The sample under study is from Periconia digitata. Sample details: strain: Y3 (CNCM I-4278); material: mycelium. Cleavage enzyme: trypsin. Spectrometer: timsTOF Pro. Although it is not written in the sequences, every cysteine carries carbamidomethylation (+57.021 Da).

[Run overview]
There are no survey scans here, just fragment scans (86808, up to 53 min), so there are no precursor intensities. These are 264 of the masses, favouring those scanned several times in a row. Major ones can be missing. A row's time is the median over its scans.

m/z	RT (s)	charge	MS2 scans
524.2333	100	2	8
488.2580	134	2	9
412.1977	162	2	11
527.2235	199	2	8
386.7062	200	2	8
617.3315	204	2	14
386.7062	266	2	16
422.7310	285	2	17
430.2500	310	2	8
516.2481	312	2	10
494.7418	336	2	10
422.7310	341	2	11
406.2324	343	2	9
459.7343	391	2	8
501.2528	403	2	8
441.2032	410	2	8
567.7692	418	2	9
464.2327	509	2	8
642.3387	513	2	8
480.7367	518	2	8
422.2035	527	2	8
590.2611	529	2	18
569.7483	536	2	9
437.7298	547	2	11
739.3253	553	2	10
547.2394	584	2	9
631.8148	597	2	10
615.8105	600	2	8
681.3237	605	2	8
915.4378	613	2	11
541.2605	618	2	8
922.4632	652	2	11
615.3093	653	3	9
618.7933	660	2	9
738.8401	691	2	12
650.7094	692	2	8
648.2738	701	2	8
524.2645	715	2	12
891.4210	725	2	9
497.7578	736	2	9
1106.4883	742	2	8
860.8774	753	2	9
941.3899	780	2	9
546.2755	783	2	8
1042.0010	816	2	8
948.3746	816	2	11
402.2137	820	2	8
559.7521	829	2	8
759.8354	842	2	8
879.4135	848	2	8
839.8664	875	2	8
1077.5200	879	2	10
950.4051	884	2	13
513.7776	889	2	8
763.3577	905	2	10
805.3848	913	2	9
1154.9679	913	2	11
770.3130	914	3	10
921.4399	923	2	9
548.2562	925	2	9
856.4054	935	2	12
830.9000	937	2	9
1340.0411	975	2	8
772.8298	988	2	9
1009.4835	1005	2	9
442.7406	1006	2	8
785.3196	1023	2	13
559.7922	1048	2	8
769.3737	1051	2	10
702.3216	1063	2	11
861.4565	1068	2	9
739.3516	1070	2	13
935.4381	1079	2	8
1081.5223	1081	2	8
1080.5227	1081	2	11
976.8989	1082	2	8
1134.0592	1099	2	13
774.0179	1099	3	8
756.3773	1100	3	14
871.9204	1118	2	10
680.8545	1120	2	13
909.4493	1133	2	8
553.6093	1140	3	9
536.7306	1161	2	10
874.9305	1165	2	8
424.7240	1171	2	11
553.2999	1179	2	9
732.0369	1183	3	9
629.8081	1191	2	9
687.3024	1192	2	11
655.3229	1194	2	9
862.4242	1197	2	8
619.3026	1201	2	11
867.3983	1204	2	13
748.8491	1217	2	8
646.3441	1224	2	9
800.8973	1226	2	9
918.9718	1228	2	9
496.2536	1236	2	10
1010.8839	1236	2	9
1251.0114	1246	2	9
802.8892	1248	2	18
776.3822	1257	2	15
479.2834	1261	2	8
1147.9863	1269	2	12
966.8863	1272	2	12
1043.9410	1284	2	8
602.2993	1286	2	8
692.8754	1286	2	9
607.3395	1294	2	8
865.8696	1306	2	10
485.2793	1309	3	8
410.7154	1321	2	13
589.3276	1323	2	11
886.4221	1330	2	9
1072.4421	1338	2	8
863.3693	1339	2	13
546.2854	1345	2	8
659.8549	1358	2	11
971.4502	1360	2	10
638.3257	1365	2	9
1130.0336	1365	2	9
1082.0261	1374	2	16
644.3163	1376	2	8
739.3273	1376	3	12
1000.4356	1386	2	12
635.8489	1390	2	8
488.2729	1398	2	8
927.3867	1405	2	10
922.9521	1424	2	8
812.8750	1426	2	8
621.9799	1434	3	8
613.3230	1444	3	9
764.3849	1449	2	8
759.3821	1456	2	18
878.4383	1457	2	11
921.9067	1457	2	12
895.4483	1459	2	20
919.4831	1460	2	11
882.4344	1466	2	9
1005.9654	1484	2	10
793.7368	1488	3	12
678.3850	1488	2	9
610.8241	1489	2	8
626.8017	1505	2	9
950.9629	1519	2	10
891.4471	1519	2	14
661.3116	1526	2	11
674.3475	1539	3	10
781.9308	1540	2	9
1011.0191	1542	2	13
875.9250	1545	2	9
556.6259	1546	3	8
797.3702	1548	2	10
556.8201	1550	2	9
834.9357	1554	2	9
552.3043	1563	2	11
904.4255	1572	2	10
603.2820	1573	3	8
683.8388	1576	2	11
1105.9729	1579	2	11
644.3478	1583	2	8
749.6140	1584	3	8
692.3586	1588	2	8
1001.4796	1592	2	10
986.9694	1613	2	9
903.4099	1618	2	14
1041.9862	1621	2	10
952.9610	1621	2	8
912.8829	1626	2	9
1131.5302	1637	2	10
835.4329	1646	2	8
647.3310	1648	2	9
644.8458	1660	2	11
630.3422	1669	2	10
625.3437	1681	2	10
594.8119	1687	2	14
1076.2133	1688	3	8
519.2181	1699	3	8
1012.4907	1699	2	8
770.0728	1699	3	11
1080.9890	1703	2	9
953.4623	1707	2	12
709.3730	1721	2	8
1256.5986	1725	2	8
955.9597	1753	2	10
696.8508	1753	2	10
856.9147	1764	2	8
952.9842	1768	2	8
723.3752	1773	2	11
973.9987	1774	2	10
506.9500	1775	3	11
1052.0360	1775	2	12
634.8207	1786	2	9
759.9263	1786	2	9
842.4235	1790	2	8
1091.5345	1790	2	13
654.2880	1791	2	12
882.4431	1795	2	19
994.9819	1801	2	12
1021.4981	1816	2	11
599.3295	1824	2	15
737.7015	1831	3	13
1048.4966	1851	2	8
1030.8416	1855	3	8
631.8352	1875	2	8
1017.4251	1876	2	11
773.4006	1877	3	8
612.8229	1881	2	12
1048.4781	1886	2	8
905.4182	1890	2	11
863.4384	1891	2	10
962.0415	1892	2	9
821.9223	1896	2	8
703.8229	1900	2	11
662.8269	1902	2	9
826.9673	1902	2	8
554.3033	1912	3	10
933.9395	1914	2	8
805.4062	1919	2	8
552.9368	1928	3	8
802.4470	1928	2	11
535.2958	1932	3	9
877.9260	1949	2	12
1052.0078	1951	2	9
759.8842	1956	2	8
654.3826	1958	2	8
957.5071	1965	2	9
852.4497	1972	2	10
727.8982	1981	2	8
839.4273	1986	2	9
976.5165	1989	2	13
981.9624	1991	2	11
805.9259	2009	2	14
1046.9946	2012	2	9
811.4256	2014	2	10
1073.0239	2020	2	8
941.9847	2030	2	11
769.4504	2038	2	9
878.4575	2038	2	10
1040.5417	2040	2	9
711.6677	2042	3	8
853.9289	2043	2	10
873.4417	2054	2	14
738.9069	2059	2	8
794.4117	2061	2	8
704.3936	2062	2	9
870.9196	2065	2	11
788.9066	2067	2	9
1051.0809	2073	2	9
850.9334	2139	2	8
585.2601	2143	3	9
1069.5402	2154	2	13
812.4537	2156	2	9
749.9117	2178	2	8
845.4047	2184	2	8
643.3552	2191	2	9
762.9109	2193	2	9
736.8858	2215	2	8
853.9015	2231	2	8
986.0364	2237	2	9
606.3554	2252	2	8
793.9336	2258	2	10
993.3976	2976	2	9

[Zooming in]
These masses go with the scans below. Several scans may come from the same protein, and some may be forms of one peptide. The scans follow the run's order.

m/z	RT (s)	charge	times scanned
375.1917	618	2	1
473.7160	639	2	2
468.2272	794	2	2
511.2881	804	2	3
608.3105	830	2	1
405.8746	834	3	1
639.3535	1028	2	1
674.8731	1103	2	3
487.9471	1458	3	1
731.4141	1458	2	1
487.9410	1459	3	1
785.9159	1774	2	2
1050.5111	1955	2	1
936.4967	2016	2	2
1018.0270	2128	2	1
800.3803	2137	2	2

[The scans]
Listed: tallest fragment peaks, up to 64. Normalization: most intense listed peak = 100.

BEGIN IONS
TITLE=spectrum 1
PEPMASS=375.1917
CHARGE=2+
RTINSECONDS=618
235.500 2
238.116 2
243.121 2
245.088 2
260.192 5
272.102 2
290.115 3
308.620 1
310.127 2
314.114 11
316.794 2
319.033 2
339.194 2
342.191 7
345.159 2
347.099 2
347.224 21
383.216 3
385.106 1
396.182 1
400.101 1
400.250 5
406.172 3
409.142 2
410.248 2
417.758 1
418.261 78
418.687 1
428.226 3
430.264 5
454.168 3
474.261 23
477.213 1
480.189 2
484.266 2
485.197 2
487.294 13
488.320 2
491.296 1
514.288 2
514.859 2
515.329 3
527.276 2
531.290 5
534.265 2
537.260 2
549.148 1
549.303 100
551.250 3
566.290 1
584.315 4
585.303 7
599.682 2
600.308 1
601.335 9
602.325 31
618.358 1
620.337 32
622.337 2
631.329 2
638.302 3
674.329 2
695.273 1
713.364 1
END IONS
Proposed sequence: EAMASLK
Confidence: high, 99%
Annotated peaks: 260.19 -> y2; 347.22 -> y3; 418.26 -> y4; 549.30 -> y5; 620.34 -> y6; 400.25 -> y4-H2O; 531.29 -> y5-H2O; 602.33 -> y6-H2O; 314.11 -> b3-H2O; 272.10 -> internal MAS-H2O; 290.12 -> internal MAS

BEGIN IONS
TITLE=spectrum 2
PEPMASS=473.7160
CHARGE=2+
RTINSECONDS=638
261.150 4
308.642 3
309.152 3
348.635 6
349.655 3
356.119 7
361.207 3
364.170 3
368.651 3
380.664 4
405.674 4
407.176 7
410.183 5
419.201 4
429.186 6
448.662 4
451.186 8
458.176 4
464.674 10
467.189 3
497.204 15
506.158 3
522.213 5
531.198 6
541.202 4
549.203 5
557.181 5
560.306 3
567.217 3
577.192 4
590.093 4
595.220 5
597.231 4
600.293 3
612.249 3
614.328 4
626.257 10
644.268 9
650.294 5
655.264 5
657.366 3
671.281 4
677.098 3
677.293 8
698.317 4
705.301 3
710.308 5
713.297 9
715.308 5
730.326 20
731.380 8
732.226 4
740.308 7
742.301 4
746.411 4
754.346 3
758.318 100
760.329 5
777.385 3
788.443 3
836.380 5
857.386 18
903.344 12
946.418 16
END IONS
Proposed sequence: SGHQSFNVA
Confidence: fairly high, 95%
Annotated peaks: 410.18 -> b4; 497.20 -> b5; 644.27 -> b6; 758.32 -> b7; 857.39 -> b8; 626.26 -> b6-H2O; 740.31 -> b7-H2O; 730.33 -> a7

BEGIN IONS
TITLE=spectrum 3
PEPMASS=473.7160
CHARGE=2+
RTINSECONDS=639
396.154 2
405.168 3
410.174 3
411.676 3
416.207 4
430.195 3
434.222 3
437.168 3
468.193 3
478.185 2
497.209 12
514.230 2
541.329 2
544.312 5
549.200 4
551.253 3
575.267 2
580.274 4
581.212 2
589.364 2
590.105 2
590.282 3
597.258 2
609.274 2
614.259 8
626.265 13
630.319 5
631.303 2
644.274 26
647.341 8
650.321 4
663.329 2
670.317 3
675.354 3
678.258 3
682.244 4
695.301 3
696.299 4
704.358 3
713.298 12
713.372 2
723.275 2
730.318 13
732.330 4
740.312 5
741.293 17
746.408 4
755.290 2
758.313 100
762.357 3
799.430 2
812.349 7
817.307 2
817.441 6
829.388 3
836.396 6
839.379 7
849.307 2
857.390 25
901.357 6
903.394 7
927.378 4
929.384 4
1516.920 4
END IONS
Same precursor as scan 2 and at about the same time. Recurring here: scan 2's b4, b5, b6, b7 and b8.
Proposed sequence: SGHQSFNVA
Confidence: fairly high, 95%
Annotated peaks: 430.20 -> y8^2; 410.17 -> b4; 497.21 -> b5; 644.27 -> b6; 758.31 -> b7; 857.39 -> b8; 626.27 -> b6-H2O; 740.31 -> b7-H2O; 741.29 -> b7-NH3; 839.38 -> b8-H2O; 730.32 -> a7; 829.39 -> a8

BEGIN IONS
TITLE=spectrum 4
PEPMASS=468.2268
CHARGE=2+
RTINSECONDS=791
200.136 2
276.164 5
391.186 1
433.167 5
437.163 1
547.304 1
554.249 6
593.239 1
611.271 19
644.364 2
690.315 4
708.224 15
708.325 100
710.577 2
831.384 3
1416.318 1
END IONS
Proposed sequence: NIPGYDTR
Confidence: high, 99%
Annotated peaks: 276.16 -> y2; 391.19 -> y3; 554.25 -> y4; 611.27 -> y5; 708.33 -> y6; 690.32 -> y6-H2O; 200.14 -> a2; 433.17 -> internal PGYD; 437.16 -> internal GYDT

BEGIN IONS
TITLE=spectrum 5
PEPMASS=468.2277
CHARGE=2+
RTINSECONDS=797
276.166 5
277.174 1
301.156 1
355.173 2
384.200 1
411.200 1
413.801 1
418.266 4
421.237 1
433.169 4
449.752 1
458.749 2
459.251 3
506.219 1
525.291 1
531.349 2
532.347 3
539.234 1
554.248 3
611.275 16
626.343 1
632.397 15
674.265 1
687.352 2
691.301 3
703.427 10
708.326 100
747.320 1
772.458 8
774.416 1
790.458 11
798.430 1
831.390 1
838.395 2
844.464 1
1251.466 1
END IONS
Same precursor as scan 4 and at about the same time. Shared peaks include scan 4's y2, y4, y5 and y6.
Proposed sequence: NIPGYDTR
Confidence: high, 98%
Annotated peaks: 276.17 -> y2; 554.25 -> y4; 611.28 -> y5; 708.33 -> y6; 691.30 -> y6-NH3; 433.17 -> internal PGYD

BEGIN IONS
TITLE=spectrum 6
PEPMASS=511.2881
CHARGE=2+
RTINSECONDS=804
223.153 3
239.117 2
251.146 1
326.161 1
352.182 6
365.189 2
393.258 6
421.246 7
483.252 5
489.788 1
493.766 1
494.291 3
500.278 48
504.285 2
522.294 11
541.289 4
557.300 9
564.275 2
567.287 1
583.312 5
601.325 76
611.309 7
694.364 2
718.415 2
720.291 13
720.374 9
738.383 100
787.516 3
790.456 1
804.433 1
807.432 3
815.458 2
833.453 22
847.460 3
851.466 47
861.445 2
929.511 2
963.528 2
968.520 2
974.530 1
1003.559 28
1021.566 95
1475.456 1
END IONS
Proposed sequence: GILHTPVER
Confidence: high, 99%
Annotated peaks: 500.28 -> y4; 601.33 -> y5; 738.38 -> y6; 851.47 -> y7; 522.29 -> b5; 718.42 -> b7; 847.46 -> b8; 483.25 -> y4-NH3; 583.31 -> y5-H2O; 720.37 -> y6-H2O; 833.45 -> y7-H2O; 504.29 -> b5-H2O; 1021.57 -> p; 223.15 -> internal LH-CO; 251.15 -> internal LH

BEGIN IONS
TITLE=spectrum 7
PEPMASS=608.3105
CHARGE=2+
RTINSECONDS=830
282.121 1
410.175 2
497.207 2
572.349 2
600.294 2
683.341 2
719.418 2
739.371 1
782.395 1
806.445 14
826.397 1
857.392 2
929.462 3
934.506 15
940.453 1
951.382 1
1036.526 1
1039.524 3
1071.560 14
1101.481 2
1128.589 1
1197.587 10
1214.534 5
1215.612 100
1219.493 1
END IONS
Against scan 2, this peptide measures about 269.19 Da heavier. The peaks in common include that scan's b4, b5 and b8.
Proposed sequence: SGHQSFNVALR
Confidence: high, 99%
Annotated peaks: 572.35 -> y5; 719.42 -> y6; 806.45 -> y7; 934.51 -> y8; 1071.56 -> y9; 1128.59 -> y10; 282.12 -> b3; 410.18 -> b4; 497.21 -> b5; 857.39 -> b8; 1215.61 -> p

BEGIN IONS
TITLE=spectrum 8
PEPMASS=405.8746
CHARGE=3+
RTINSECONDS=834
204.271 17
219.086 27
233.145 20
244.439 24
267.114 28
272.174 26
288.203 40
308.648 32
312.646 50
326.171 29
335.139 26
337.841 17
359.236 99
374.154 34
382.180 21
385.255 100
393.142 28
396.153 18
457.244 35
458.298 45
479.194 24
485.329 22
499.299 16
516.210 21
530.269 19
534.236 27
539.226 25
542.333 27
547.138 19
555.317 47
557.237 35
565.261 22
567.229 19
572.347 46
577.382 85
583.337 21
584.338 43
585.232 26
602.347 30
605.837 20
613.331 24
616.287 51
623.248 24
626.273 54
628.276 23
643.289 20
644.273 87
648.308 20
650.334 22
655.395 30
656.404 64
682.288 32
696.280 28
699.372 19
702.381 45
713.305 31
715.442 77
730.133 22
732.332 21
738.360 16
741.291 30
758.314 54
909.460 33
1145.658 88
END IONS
Proposed sequence: SGHQSFNVALR
Confidence: fairly high, 90%
Annotated peaks: 288.20 -> y2; 359.24 -> y3; 572.35 -> y5; 644.27 -> b6; 758.31 -> b7; 555.32 -> y5-NH3; 702.38 -> y6-NH3; 479.19 -> b5-H2O; 741.29 -> b7-NH3

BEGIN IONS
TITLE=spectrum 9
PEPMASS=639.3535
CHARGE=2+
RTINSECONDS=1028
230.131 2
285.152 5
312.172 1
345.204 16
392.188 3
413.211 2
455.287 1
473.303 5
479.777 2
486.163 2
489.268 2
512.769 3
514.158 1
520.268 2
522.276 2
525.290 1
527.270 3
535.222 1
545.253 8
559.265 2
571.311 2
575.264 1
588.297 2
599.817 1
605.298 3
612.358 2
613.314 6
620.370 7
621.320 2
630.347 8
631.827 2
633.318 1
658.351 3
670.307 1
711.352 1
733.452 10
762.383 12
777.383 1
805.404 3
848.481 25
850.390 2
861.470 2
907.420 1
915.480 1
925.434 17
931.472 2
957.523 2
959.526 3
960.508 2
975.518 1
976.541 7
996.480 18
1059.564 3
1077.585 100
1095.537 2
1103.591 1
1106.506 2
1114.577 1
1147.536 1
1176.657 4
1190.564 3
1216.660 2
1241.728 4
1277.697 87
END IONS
Proposed sequence: TVTQDIFKPTK
Confidence: high, 99%
Annotated peaks: 473.30 -> y4; 620.37 -> y5; 733.45 -> y6; 848.48 -> y7; 976.54 -> y8; 1077.59 -> y9; 1176.66 -> y10; 545.25 -> b5; 805.40 -> b7; 455.29 -> y4-H2O; 959.53 -> y8-NH3; 1059.56 -> y9-H2O; 915.48 -> b8-H2O; 1114.58 -> b10-NH3; 630.35 -> p-H2O^2; 1277.70 -> p

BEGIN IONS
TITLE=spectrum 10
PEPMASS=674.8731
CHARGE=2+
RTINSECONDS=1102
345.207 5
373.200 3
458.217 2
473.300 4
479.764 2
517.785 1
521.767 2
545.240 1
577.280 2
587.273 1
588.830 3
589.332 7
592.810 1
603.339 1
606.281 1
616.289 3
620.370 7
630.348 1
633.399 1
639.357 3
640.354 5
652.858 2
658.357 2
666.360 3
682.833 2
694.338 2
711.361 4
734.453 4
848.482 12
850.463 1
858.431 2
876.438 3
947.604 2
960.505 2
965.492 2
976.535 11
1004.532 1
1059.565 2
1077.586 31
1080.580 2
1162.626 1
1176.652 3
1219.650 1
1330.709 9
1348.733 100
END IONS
Relative to scan 9, the neutral mass is about 71.04 Da heavier. Recurring here: scan 9's y4, y5, y7, y8, y9 and y10. Shifted by that mass: that scan's b5 to 616.29 (b6 here), b7 to 876.44 (b8 here).
Proposed sequence: ATVTQDIFKPTK
Confidence: high, 99%
Annotated peaks: 345.21 -> y3; 473.30 -> y4; 620.37 -> y5; 848.48 -> y7; 976.54 -> y8; 1077.59 -> y9; 1176.65 -> y10; 588.83 -> y10^2; 639.36 -> y11^2; 373.20 -> b4; 616.29 -> b6; 876.44 -> b8; 1004.53 -> b9; 603.34 -> y5-NH3; 479.76 -> y8-H2O^2; 1059.57 -> y9-H2O; 630.35 -> y11-H2O^2; 711.36 -> b7-H2O; 858.43 -> b8-H2O; 592.81 -> b11-H2O^2; 666.36 -> p-NH3^2; 1348.73 -> p; 458.22 -> internal TQDI

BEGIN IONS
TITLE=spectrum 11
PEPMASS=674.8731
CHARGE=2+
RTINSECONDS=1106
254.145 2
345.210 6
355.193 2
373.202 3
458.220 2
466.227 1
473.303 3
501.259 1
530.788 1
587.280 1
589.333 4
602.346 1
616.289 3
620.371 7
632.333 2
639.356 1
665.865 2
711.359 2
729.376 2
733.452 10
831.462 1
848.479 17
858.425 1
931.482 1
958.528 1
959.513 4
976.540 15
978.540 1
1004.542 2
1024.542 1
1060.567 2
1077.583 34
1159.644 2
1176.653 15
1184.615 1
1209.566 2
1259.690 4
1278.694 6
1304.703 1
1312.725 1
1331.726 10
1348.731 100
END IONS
Same precursor as scan 10 and at about the same time. Recurring here: that scan's y3, y4, y5, y7, y8, y9, y10 and y11^2.
Proposed sequence: ATVTQDIFKPTK
Confidence: high, 99%
Annotated peaks: 345.21 -> y3; 473.30 -> y4; 620.37 -> y5; 733.45 -> y6; 848.48 -> y7; 976.54 -> y8; 1077.58 -> y9; 1176.65 -> y10; 639.36 -> y11^2; 373.20 -> b4; 501.26 -> b5; 616.29 -> b6; 729.38 -> b7; 1004.54 -> b9; 831.46 -> y7-NH3; 958.53 -> y8-H2O; 959.51 -> y8-NH3; 1060.57 -> y9-NH3; 530.79 -> y9-NH3^2; 1259.69 -> y11-H2O; 254.15 -> b3-H2O; 355.19 -> b4-H2O; 711.36 -> b7-H2O; 858.43 -> b8-H2O; 1184.62 -> b11-H2O; 665.87 -> p-H2O^2; 1348.73 -> p; 458.22 -> internal TQDI

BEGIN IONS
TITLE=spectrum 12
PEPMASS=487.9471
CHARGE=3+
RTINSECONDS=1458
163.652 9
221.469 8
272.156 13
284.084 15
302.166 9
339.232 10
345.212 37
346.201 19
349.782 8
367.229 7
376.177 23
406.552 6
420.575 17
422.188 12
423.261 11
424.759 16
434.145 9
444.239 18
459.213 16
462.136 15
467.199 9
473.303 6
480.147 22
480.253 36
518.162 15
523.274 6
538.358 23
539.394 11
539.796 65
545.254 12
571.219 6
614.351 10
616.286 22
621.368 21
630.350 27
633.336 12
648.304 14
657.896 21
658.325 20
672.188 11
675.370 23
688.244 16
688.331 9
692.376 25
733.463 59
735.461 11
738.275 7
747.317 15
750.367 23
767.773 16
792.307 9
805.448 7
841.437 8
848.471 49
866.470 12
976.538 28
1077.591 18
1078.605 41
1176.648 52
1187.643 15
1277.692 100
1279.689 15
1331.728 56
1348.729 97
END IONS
Compared with scan 10, this peptide measures about 113.09 Da heavier. Recurring here: that scan's y3, y4, y7, y8, y9 and y10. Moved by the same mass: scan 10's y5 to 733.46 (y6 here).
Proposed sequence: LATVTQDIFKPTK
Confidence: high, 99%
Annotated peaks: 345.21 -> y3; 473.30 -> y4; 733.46 -> y6; 367.23 -> y6^2; 848.47 -> y7; 976.54 -> y8; 1077.59 -> y9; 1176.65 -> y10; 1277.69 -> y11; 1348.73 -> y12; 614.35 -> b6; 480.25 -> y8-NH3^2; 630.35 -> y11-H2O^2; 1331.73 -> y12-NH3; 272.16 -> internal ATV; 302.17 -> internal TVT

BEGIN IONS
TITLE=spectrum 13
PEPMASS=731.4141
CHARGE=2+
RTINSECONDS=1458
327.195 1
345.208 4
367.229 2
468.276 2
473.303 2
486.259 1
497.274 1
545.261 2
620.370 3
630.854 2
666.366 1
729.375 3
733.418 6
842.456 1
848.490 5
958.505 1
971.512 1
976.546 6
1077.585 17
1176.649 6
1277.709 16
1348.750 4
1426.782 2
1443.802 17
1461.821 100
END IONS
Same neutral mass as scan 12, in a different charge state and at about the same time. The peaks in common include scan 12's y4, y6^2, y7, y8, y9, y10, y11 and y12.
Proposed sequence: LATVTQDIFKPTK
Confidence: high, 99%
Annotated peaks: 345.21 -> y3; 473.30 -> y4; 620.37 -> y5; 367.23 -> y6^2; 848.49 -> y7; 976.55 -> y8; 1077.59 -> y9; 1176.65 -> y10; 1277.71 -> y11; 1348.75 -> y12; 729.38 -> b7; 842.46 -> b8; 327.20 -> y3-H2O; 630.85 -> y11-NH3^2; 666.37 -> y12-NH3^2; 468.28 -> b5-H2O; 971.51 -> b9-H2O; 1461.82 -> p

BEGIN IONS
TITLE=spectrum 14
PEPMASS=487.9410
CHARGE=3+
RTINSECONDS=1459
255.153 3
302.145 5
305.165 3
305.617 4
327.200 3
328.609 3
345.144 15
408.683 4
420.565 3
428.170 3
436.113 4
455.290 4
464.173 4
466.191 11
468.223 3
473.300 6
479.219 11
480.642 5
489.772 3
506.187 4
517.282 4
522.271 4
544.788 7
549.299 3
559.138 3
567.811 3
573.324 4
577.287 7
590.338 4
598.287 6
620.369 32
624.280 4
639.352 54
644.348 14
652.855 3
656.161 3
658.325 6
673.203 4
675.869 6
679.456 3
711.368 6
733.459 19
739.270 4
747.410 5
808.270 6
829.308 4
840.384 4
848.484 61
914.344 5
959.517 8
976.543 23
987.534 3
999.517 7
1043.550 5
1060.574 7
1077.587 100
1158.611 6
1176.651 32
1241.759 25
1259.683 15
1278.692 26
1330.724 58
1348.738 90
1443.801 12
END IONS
Same neutral mass as scan 13, at another charge and at about the same time. Recurring here: that scan's y4, y5, y7, y8, y9, y10 and y12.
Proposed sequence: LATVTQDIFKPTK
Confidence: high, 99%
Annotated peaks: 473.30 -> y4; 620.37 -> y5; 733.46 -> y6; 848.48 -> y7; 976.54 -> y8; 1077.59 -> y9; 1176.65 -> y10; 639.35 -> y11^2; 1348.74 -> y12; 327.20 -> y3-H2O; 455.29 -> y4-H2O; 959.52 -> y8-NH3; 1060.57 -> y9-NH3; 1259.68 -> y11-H2O; 1330.72 -> y12-H2O; 711.37 -> b7-H2O

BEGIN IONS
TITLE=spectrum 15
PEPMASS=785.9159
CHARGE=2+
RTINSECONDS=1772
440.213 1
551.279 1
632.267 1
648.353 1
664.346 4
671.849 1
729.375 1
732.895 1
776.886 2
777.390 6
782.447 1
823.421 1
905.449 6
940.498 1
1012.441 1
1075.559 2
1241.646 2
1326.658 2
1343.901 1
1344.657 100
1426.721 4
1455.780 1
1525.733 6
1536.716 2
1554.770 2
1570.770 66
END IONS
Proposed sequence: LIPGDGIGAEVSESVK
Confidence: fairly high, 90%
Annotated peaks: 648.35 -> y6; 777.39 -> y7; 905.45 -> y9; 1075.56 -> y11; 1344.66 -> y14; 729.38 -> y15^2; 1326.66 -> y14-H2O; 440.21 -> internal PGDGI

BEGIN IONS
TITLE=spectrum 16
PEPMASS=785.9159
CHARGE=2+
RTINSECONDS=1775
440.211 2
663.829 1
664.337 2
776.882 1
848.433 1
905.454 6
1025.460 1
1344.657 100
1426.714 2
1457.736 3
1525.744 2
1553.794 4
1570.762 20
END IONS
Proposed sequence: LIPGDGIGAEVSESVK
Confidence: fairly high, 90%
Annotated peaks: 848.43 -> y8; 905.45 -> y9; 1344.66 -> y14; 1457.74 -> y15; 663.83 -> y14-H2O^2; 440.21 -> internal PGDGI

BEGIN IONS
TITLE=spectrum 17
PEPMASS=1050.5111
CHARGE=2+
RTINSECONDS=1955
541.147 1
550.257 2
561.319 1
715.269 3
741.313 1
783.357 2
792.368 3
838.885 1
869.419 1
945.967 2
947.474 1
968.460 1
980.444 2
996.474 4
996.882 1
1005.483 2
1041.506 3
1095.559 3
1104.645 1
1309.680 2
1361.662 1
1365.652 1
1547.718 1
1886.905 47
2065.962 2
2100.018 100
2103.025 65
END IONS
Proposed sequence: NVPIEWEQVNVSGVETGDK
Confidence: fairly high, 90%
Annotated peaks: 792.37 -> y8; 1005.48 -> y10; 1361.66 -> y13; 1547.72 -> y14; 838.89 -> y15^2; 1886.91 -> y17; 996.47 -> b8; 1095.56 -> b9; 1041.51 -> p-H2O^2; 2100.02 -> p

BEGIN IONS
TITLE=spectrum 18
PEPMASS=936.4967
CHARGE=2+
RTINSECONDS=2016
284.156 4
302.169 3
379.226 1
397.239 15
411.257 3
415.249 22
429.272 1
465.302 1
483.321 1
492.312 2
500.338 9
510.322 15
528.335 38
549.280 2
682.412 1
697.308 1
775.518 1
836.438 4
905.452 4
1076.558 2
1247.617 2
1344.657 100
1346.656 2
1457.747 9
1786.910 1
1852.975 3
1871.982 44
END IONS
Relative to scan 16, this peptide measures about 301.16 Da heavier. The peaks in common include that scan's y9, y14 and y15.
Proposed sequence: TVTLIPGDGIGAEVSESVK
Confidence: fairly high, 90%
Annotated peaks: 549.28 -> y5; 905.45 -> y9; 1247.62 -> y13; 1344.66 -> y14; 1457.75 -> y15; 836.44 -> y17^2; 302.17 -> b3; 415.25 -> b4; 528.34 -> b5; 682.41 -> b7; 284.16 -> b3-H2O; 397.24 -> b4-H2O; 510.32 -> b5-H2O; 500.34 -> a5; 1871.98 -> p

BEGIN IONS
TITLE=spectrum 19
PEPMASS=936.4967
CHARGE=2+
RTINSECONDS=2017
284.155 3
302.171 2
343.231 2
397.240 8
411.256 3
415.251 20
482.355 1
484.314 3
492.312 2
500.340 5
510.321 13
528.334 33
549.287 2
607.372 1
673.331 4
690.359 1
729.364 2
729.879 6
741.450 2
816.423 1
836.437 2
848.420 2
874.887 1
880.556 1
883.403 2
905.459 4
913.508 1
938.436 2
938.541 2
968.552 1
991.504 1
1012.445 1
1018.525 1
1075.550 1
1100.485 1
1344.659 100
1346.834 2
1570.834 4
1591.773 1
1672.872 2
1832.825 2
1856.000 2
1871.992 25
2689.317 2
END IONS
Same precursor as scan 18 and at about the same time. The peaks in common include that scan's b3, b4, b5, y5, y9, y14 and y17^2.
Proposed sequence: TVTLIPGDGIGAEVSESVK
Confidence: high, 99%
Annotated peaks: 549.29 -> y5; 848.42 -> y8; 905.46 -> y9; 1018.53 -> y10; 1075.55 -> y11; 1344.66 -> y14; 729.36 -> y15^2; 1570.83 -> y16; 836.44 -> y17^2; 302.17 -> b3; 415.25 -> b4; 528.33 -> b5; 284.16 -> b3-H2O; 397.24 -> b4-H2O; 510.32 -> b5-H2O; 607.37 -> b6-H2O; 500.34 -> a5

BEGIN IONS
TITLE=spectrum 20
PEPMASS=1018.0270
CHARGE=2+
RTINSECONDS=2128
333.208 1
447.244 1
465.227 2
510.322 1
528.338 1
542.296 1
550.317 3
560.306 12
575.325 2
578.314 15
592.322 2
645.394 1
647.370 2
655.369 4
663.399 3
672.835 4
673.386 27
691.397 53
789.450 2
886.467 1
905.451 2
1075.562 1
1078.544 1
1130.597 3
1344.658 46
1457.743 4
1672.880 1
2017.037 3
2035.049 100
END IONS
Relative to scan 18, the neutral mass is about 163.06 Da heavier. Shared peaks include that scan's y9, y14 and y15. Moved by the same mass: scan 18's b3 to 465.23 (b4 here), b4 to 578.31 (b5 here), b5 to 691.40 (b6 here).
Proposed sequence: YTVTLIPGDGIGAEVSESVK
Confidence: fairly high, 90%
Annotated peaks: 333.21 -> y3; 905.45 -> y9; 1075.56 -> y11; 1344.66 -> y14; 672.84 -> y14^2; 1457.74 -> y15; 465.23 -> b4; 578.31 -> b5; 691.40 -> b6; 1130.60 -> b11; 560.31 -> b5-H2O; 673.39 -> b6-H2O; 550.32 -> a5; 663.40 -> a6; 2035.05 -> p

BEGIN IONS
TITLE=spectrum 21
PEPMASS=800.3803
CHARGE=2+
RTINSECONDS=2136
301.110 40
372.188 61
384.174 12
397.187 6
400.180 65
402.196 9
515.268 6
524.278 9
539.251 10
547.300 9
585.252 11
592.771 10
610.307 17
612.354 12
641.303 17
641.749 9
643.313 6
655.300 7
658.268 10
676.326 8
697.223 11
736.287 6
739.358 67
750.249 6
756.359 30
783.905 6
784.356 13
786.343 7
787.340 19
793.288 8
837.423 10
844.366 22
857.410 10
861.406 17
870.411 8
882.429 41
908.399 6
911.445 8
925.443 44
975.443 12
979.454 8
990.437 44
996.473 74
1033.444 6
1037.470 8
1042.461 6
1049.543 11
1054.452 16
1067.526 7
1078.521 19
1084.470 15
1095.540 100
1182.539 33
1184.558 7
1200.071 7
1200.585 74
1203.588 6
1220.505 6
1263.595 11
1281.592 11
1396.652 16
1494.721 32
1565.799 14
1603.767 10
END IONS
Proposed sequence: ADNVPIEWEQVNVS
Confidence: high, 99%
Annotated peaks: 861.41 -> y7; 990.44 -> y8; 1200.59 -> y10; 301.11 -> b3; 400.18 -> b4; 610.31 -> b6; 739.36 -> b7; 925.44 -> b8; 1182.54 -> b10; 1281.59 -> b11; 1494.72 -> b13; 844.37 -> y7-NH3; 1396.65 -> y12-NH3; 908.40 -> b8-NH3; 1037.47 -> b9-NH3; 1263.60 -> b11-H2O; 372.19 -> a4

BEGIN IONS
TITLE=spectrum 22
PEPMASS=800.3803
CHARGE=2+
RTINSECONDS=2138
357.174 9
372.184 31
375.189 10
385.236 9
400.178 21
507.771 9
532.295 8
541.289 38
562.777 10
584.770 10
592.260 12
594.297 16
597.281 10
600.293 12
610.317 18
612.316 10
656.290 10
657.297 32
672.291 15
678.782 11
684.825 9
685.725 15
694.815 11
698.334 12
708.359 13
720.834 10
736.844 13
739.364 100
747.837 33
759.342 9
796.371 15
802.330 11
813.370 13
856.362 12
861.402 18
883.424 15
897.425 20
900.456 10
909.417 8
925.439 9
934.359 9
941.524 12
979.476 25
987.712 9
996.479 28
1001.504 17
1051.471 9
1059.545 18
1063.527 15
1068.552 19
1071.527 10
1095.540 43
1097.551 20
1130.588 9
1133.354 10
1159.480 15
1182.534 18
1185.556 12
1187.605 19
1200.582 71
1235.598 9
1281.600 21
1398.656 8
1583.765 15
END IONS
The same precursor as scan 21 and at about the same time. Recurring here: that scan's b4, b6, b7, b8, b10, b11, y7 and y10.
Proposed sequence: ADNVPIEWEQVNVS
Confidence: fairly high, 90%
Annotated peaks: 861.40 -> y7; 1200.58 -> y10; 400.18 -> b4; 610.32 -> b6; 739.36 -> b7; 925.44 -> b8; 1182.53 -> b10; 1281.60 -> b11; 372.18 -> a4; 357.17 -> internal EQV

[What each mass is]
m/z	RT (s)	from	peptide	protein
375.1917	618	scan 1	EAMASLK	Isocitrate dehydrogenase [NAD] subunit 1, mitochondrial (A0A9W4UTF7)
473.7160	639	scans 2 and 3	SGHQSFNVA	Isocitrate dehydrogenase [NAD] subunit 1, mitochondrial (A0A9W4UTF7)
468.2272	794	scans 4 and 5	NIPGYDTR	Isocitrate dehydrogenase [NAD] subunit 1, mitochondrial (A0A9W4UTF7)
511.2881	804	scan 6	GILHTPVER	Isocitrate dehydrogenase [NAD] subunit 1, mitochondrial (A0A9W4UTF7)
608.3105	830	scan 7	SGHQSFNVALR	Isocitrate dehydrogenase [NAD] subunit 1, mitochondrial (A0A9W4UTF7)
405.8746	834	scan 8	SGHQSFNVALR	Isocitrate dehydrogenase [NAD] subunit 1, mitochondrial (A0A9W4UTF7)
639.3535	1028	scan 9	TVTQDIFKPTK	Isocitrate dehydrogenase [NAD] subunit 1, mitochondrial (A0A9W4UTF7)
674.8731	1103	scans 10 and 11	ATVTQDIFKPTK	Isocitrate dehydrogenase [NAD] subunit 1, mitochondrial (A0A9W4UTF7)
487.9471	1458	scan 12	LATVTQDIFKPTK	Isocitrate dehydrogenase [NAD] subunit 1, mitochondrial (A0A9W4UTF7)
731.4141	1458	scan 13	LATVTQDIFKPTK	Isocitrate dehydrogenase [NAD] subunit 1, mitochondrial (A0A9W4UTF7)
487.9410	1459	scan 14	LATVTQDIFKPTK	Isocitrate dehydrogenase [NAD] subunit 1, mitochondrial (A0A9W4UTF7)
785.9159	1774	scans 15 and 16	LIPGDGIGAEVSESVK	Isocitrate dehydrogenase [NAD] subunit 1, mitochondrial (A0A9W4UTF7)
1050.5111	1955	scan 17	NVPIEWEQVNVSGVETGDK	Isocitrate dehydrogenase [NAD] subunit 1, mitochondrial (A0A9W4UTF7)
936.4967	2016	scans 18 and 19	TVTLIPGDGIGAEVSESVK	Isocitrate dehydrogenase [NAD] subunit 1, mitochondrial (A0A9W4UTF7)
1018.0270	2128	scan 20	YTVTLIPGDGIGAEVSESVK	Isocitrate dehydrogenase [NAD] subunit 1, mitochondrial (A0A9W4UTF7)
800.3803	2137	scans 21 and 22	ADNVPIEWEQVNVS	Isocitrate dehydrogenase [NAD] subunit 1, mitochondrial (A0A9W4UTF7)

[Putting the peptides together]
- Scans 1, 2, 3, 4, 5, 6, 7, 8, 9, 10, 11, 12, 13, 14, 15, 16, 17, 18, 19, 20, 21 and 22: 13 peptides of Isocitrate dehydrogenase [NAD] subunit 1, mitochondrial (PDIGIT_LOCUS15233, A0A9W4UTF7). These scans cover residues 31-43, 48-67, 72-92, 100-106, 114-133 and 147-154 of its 383 residues.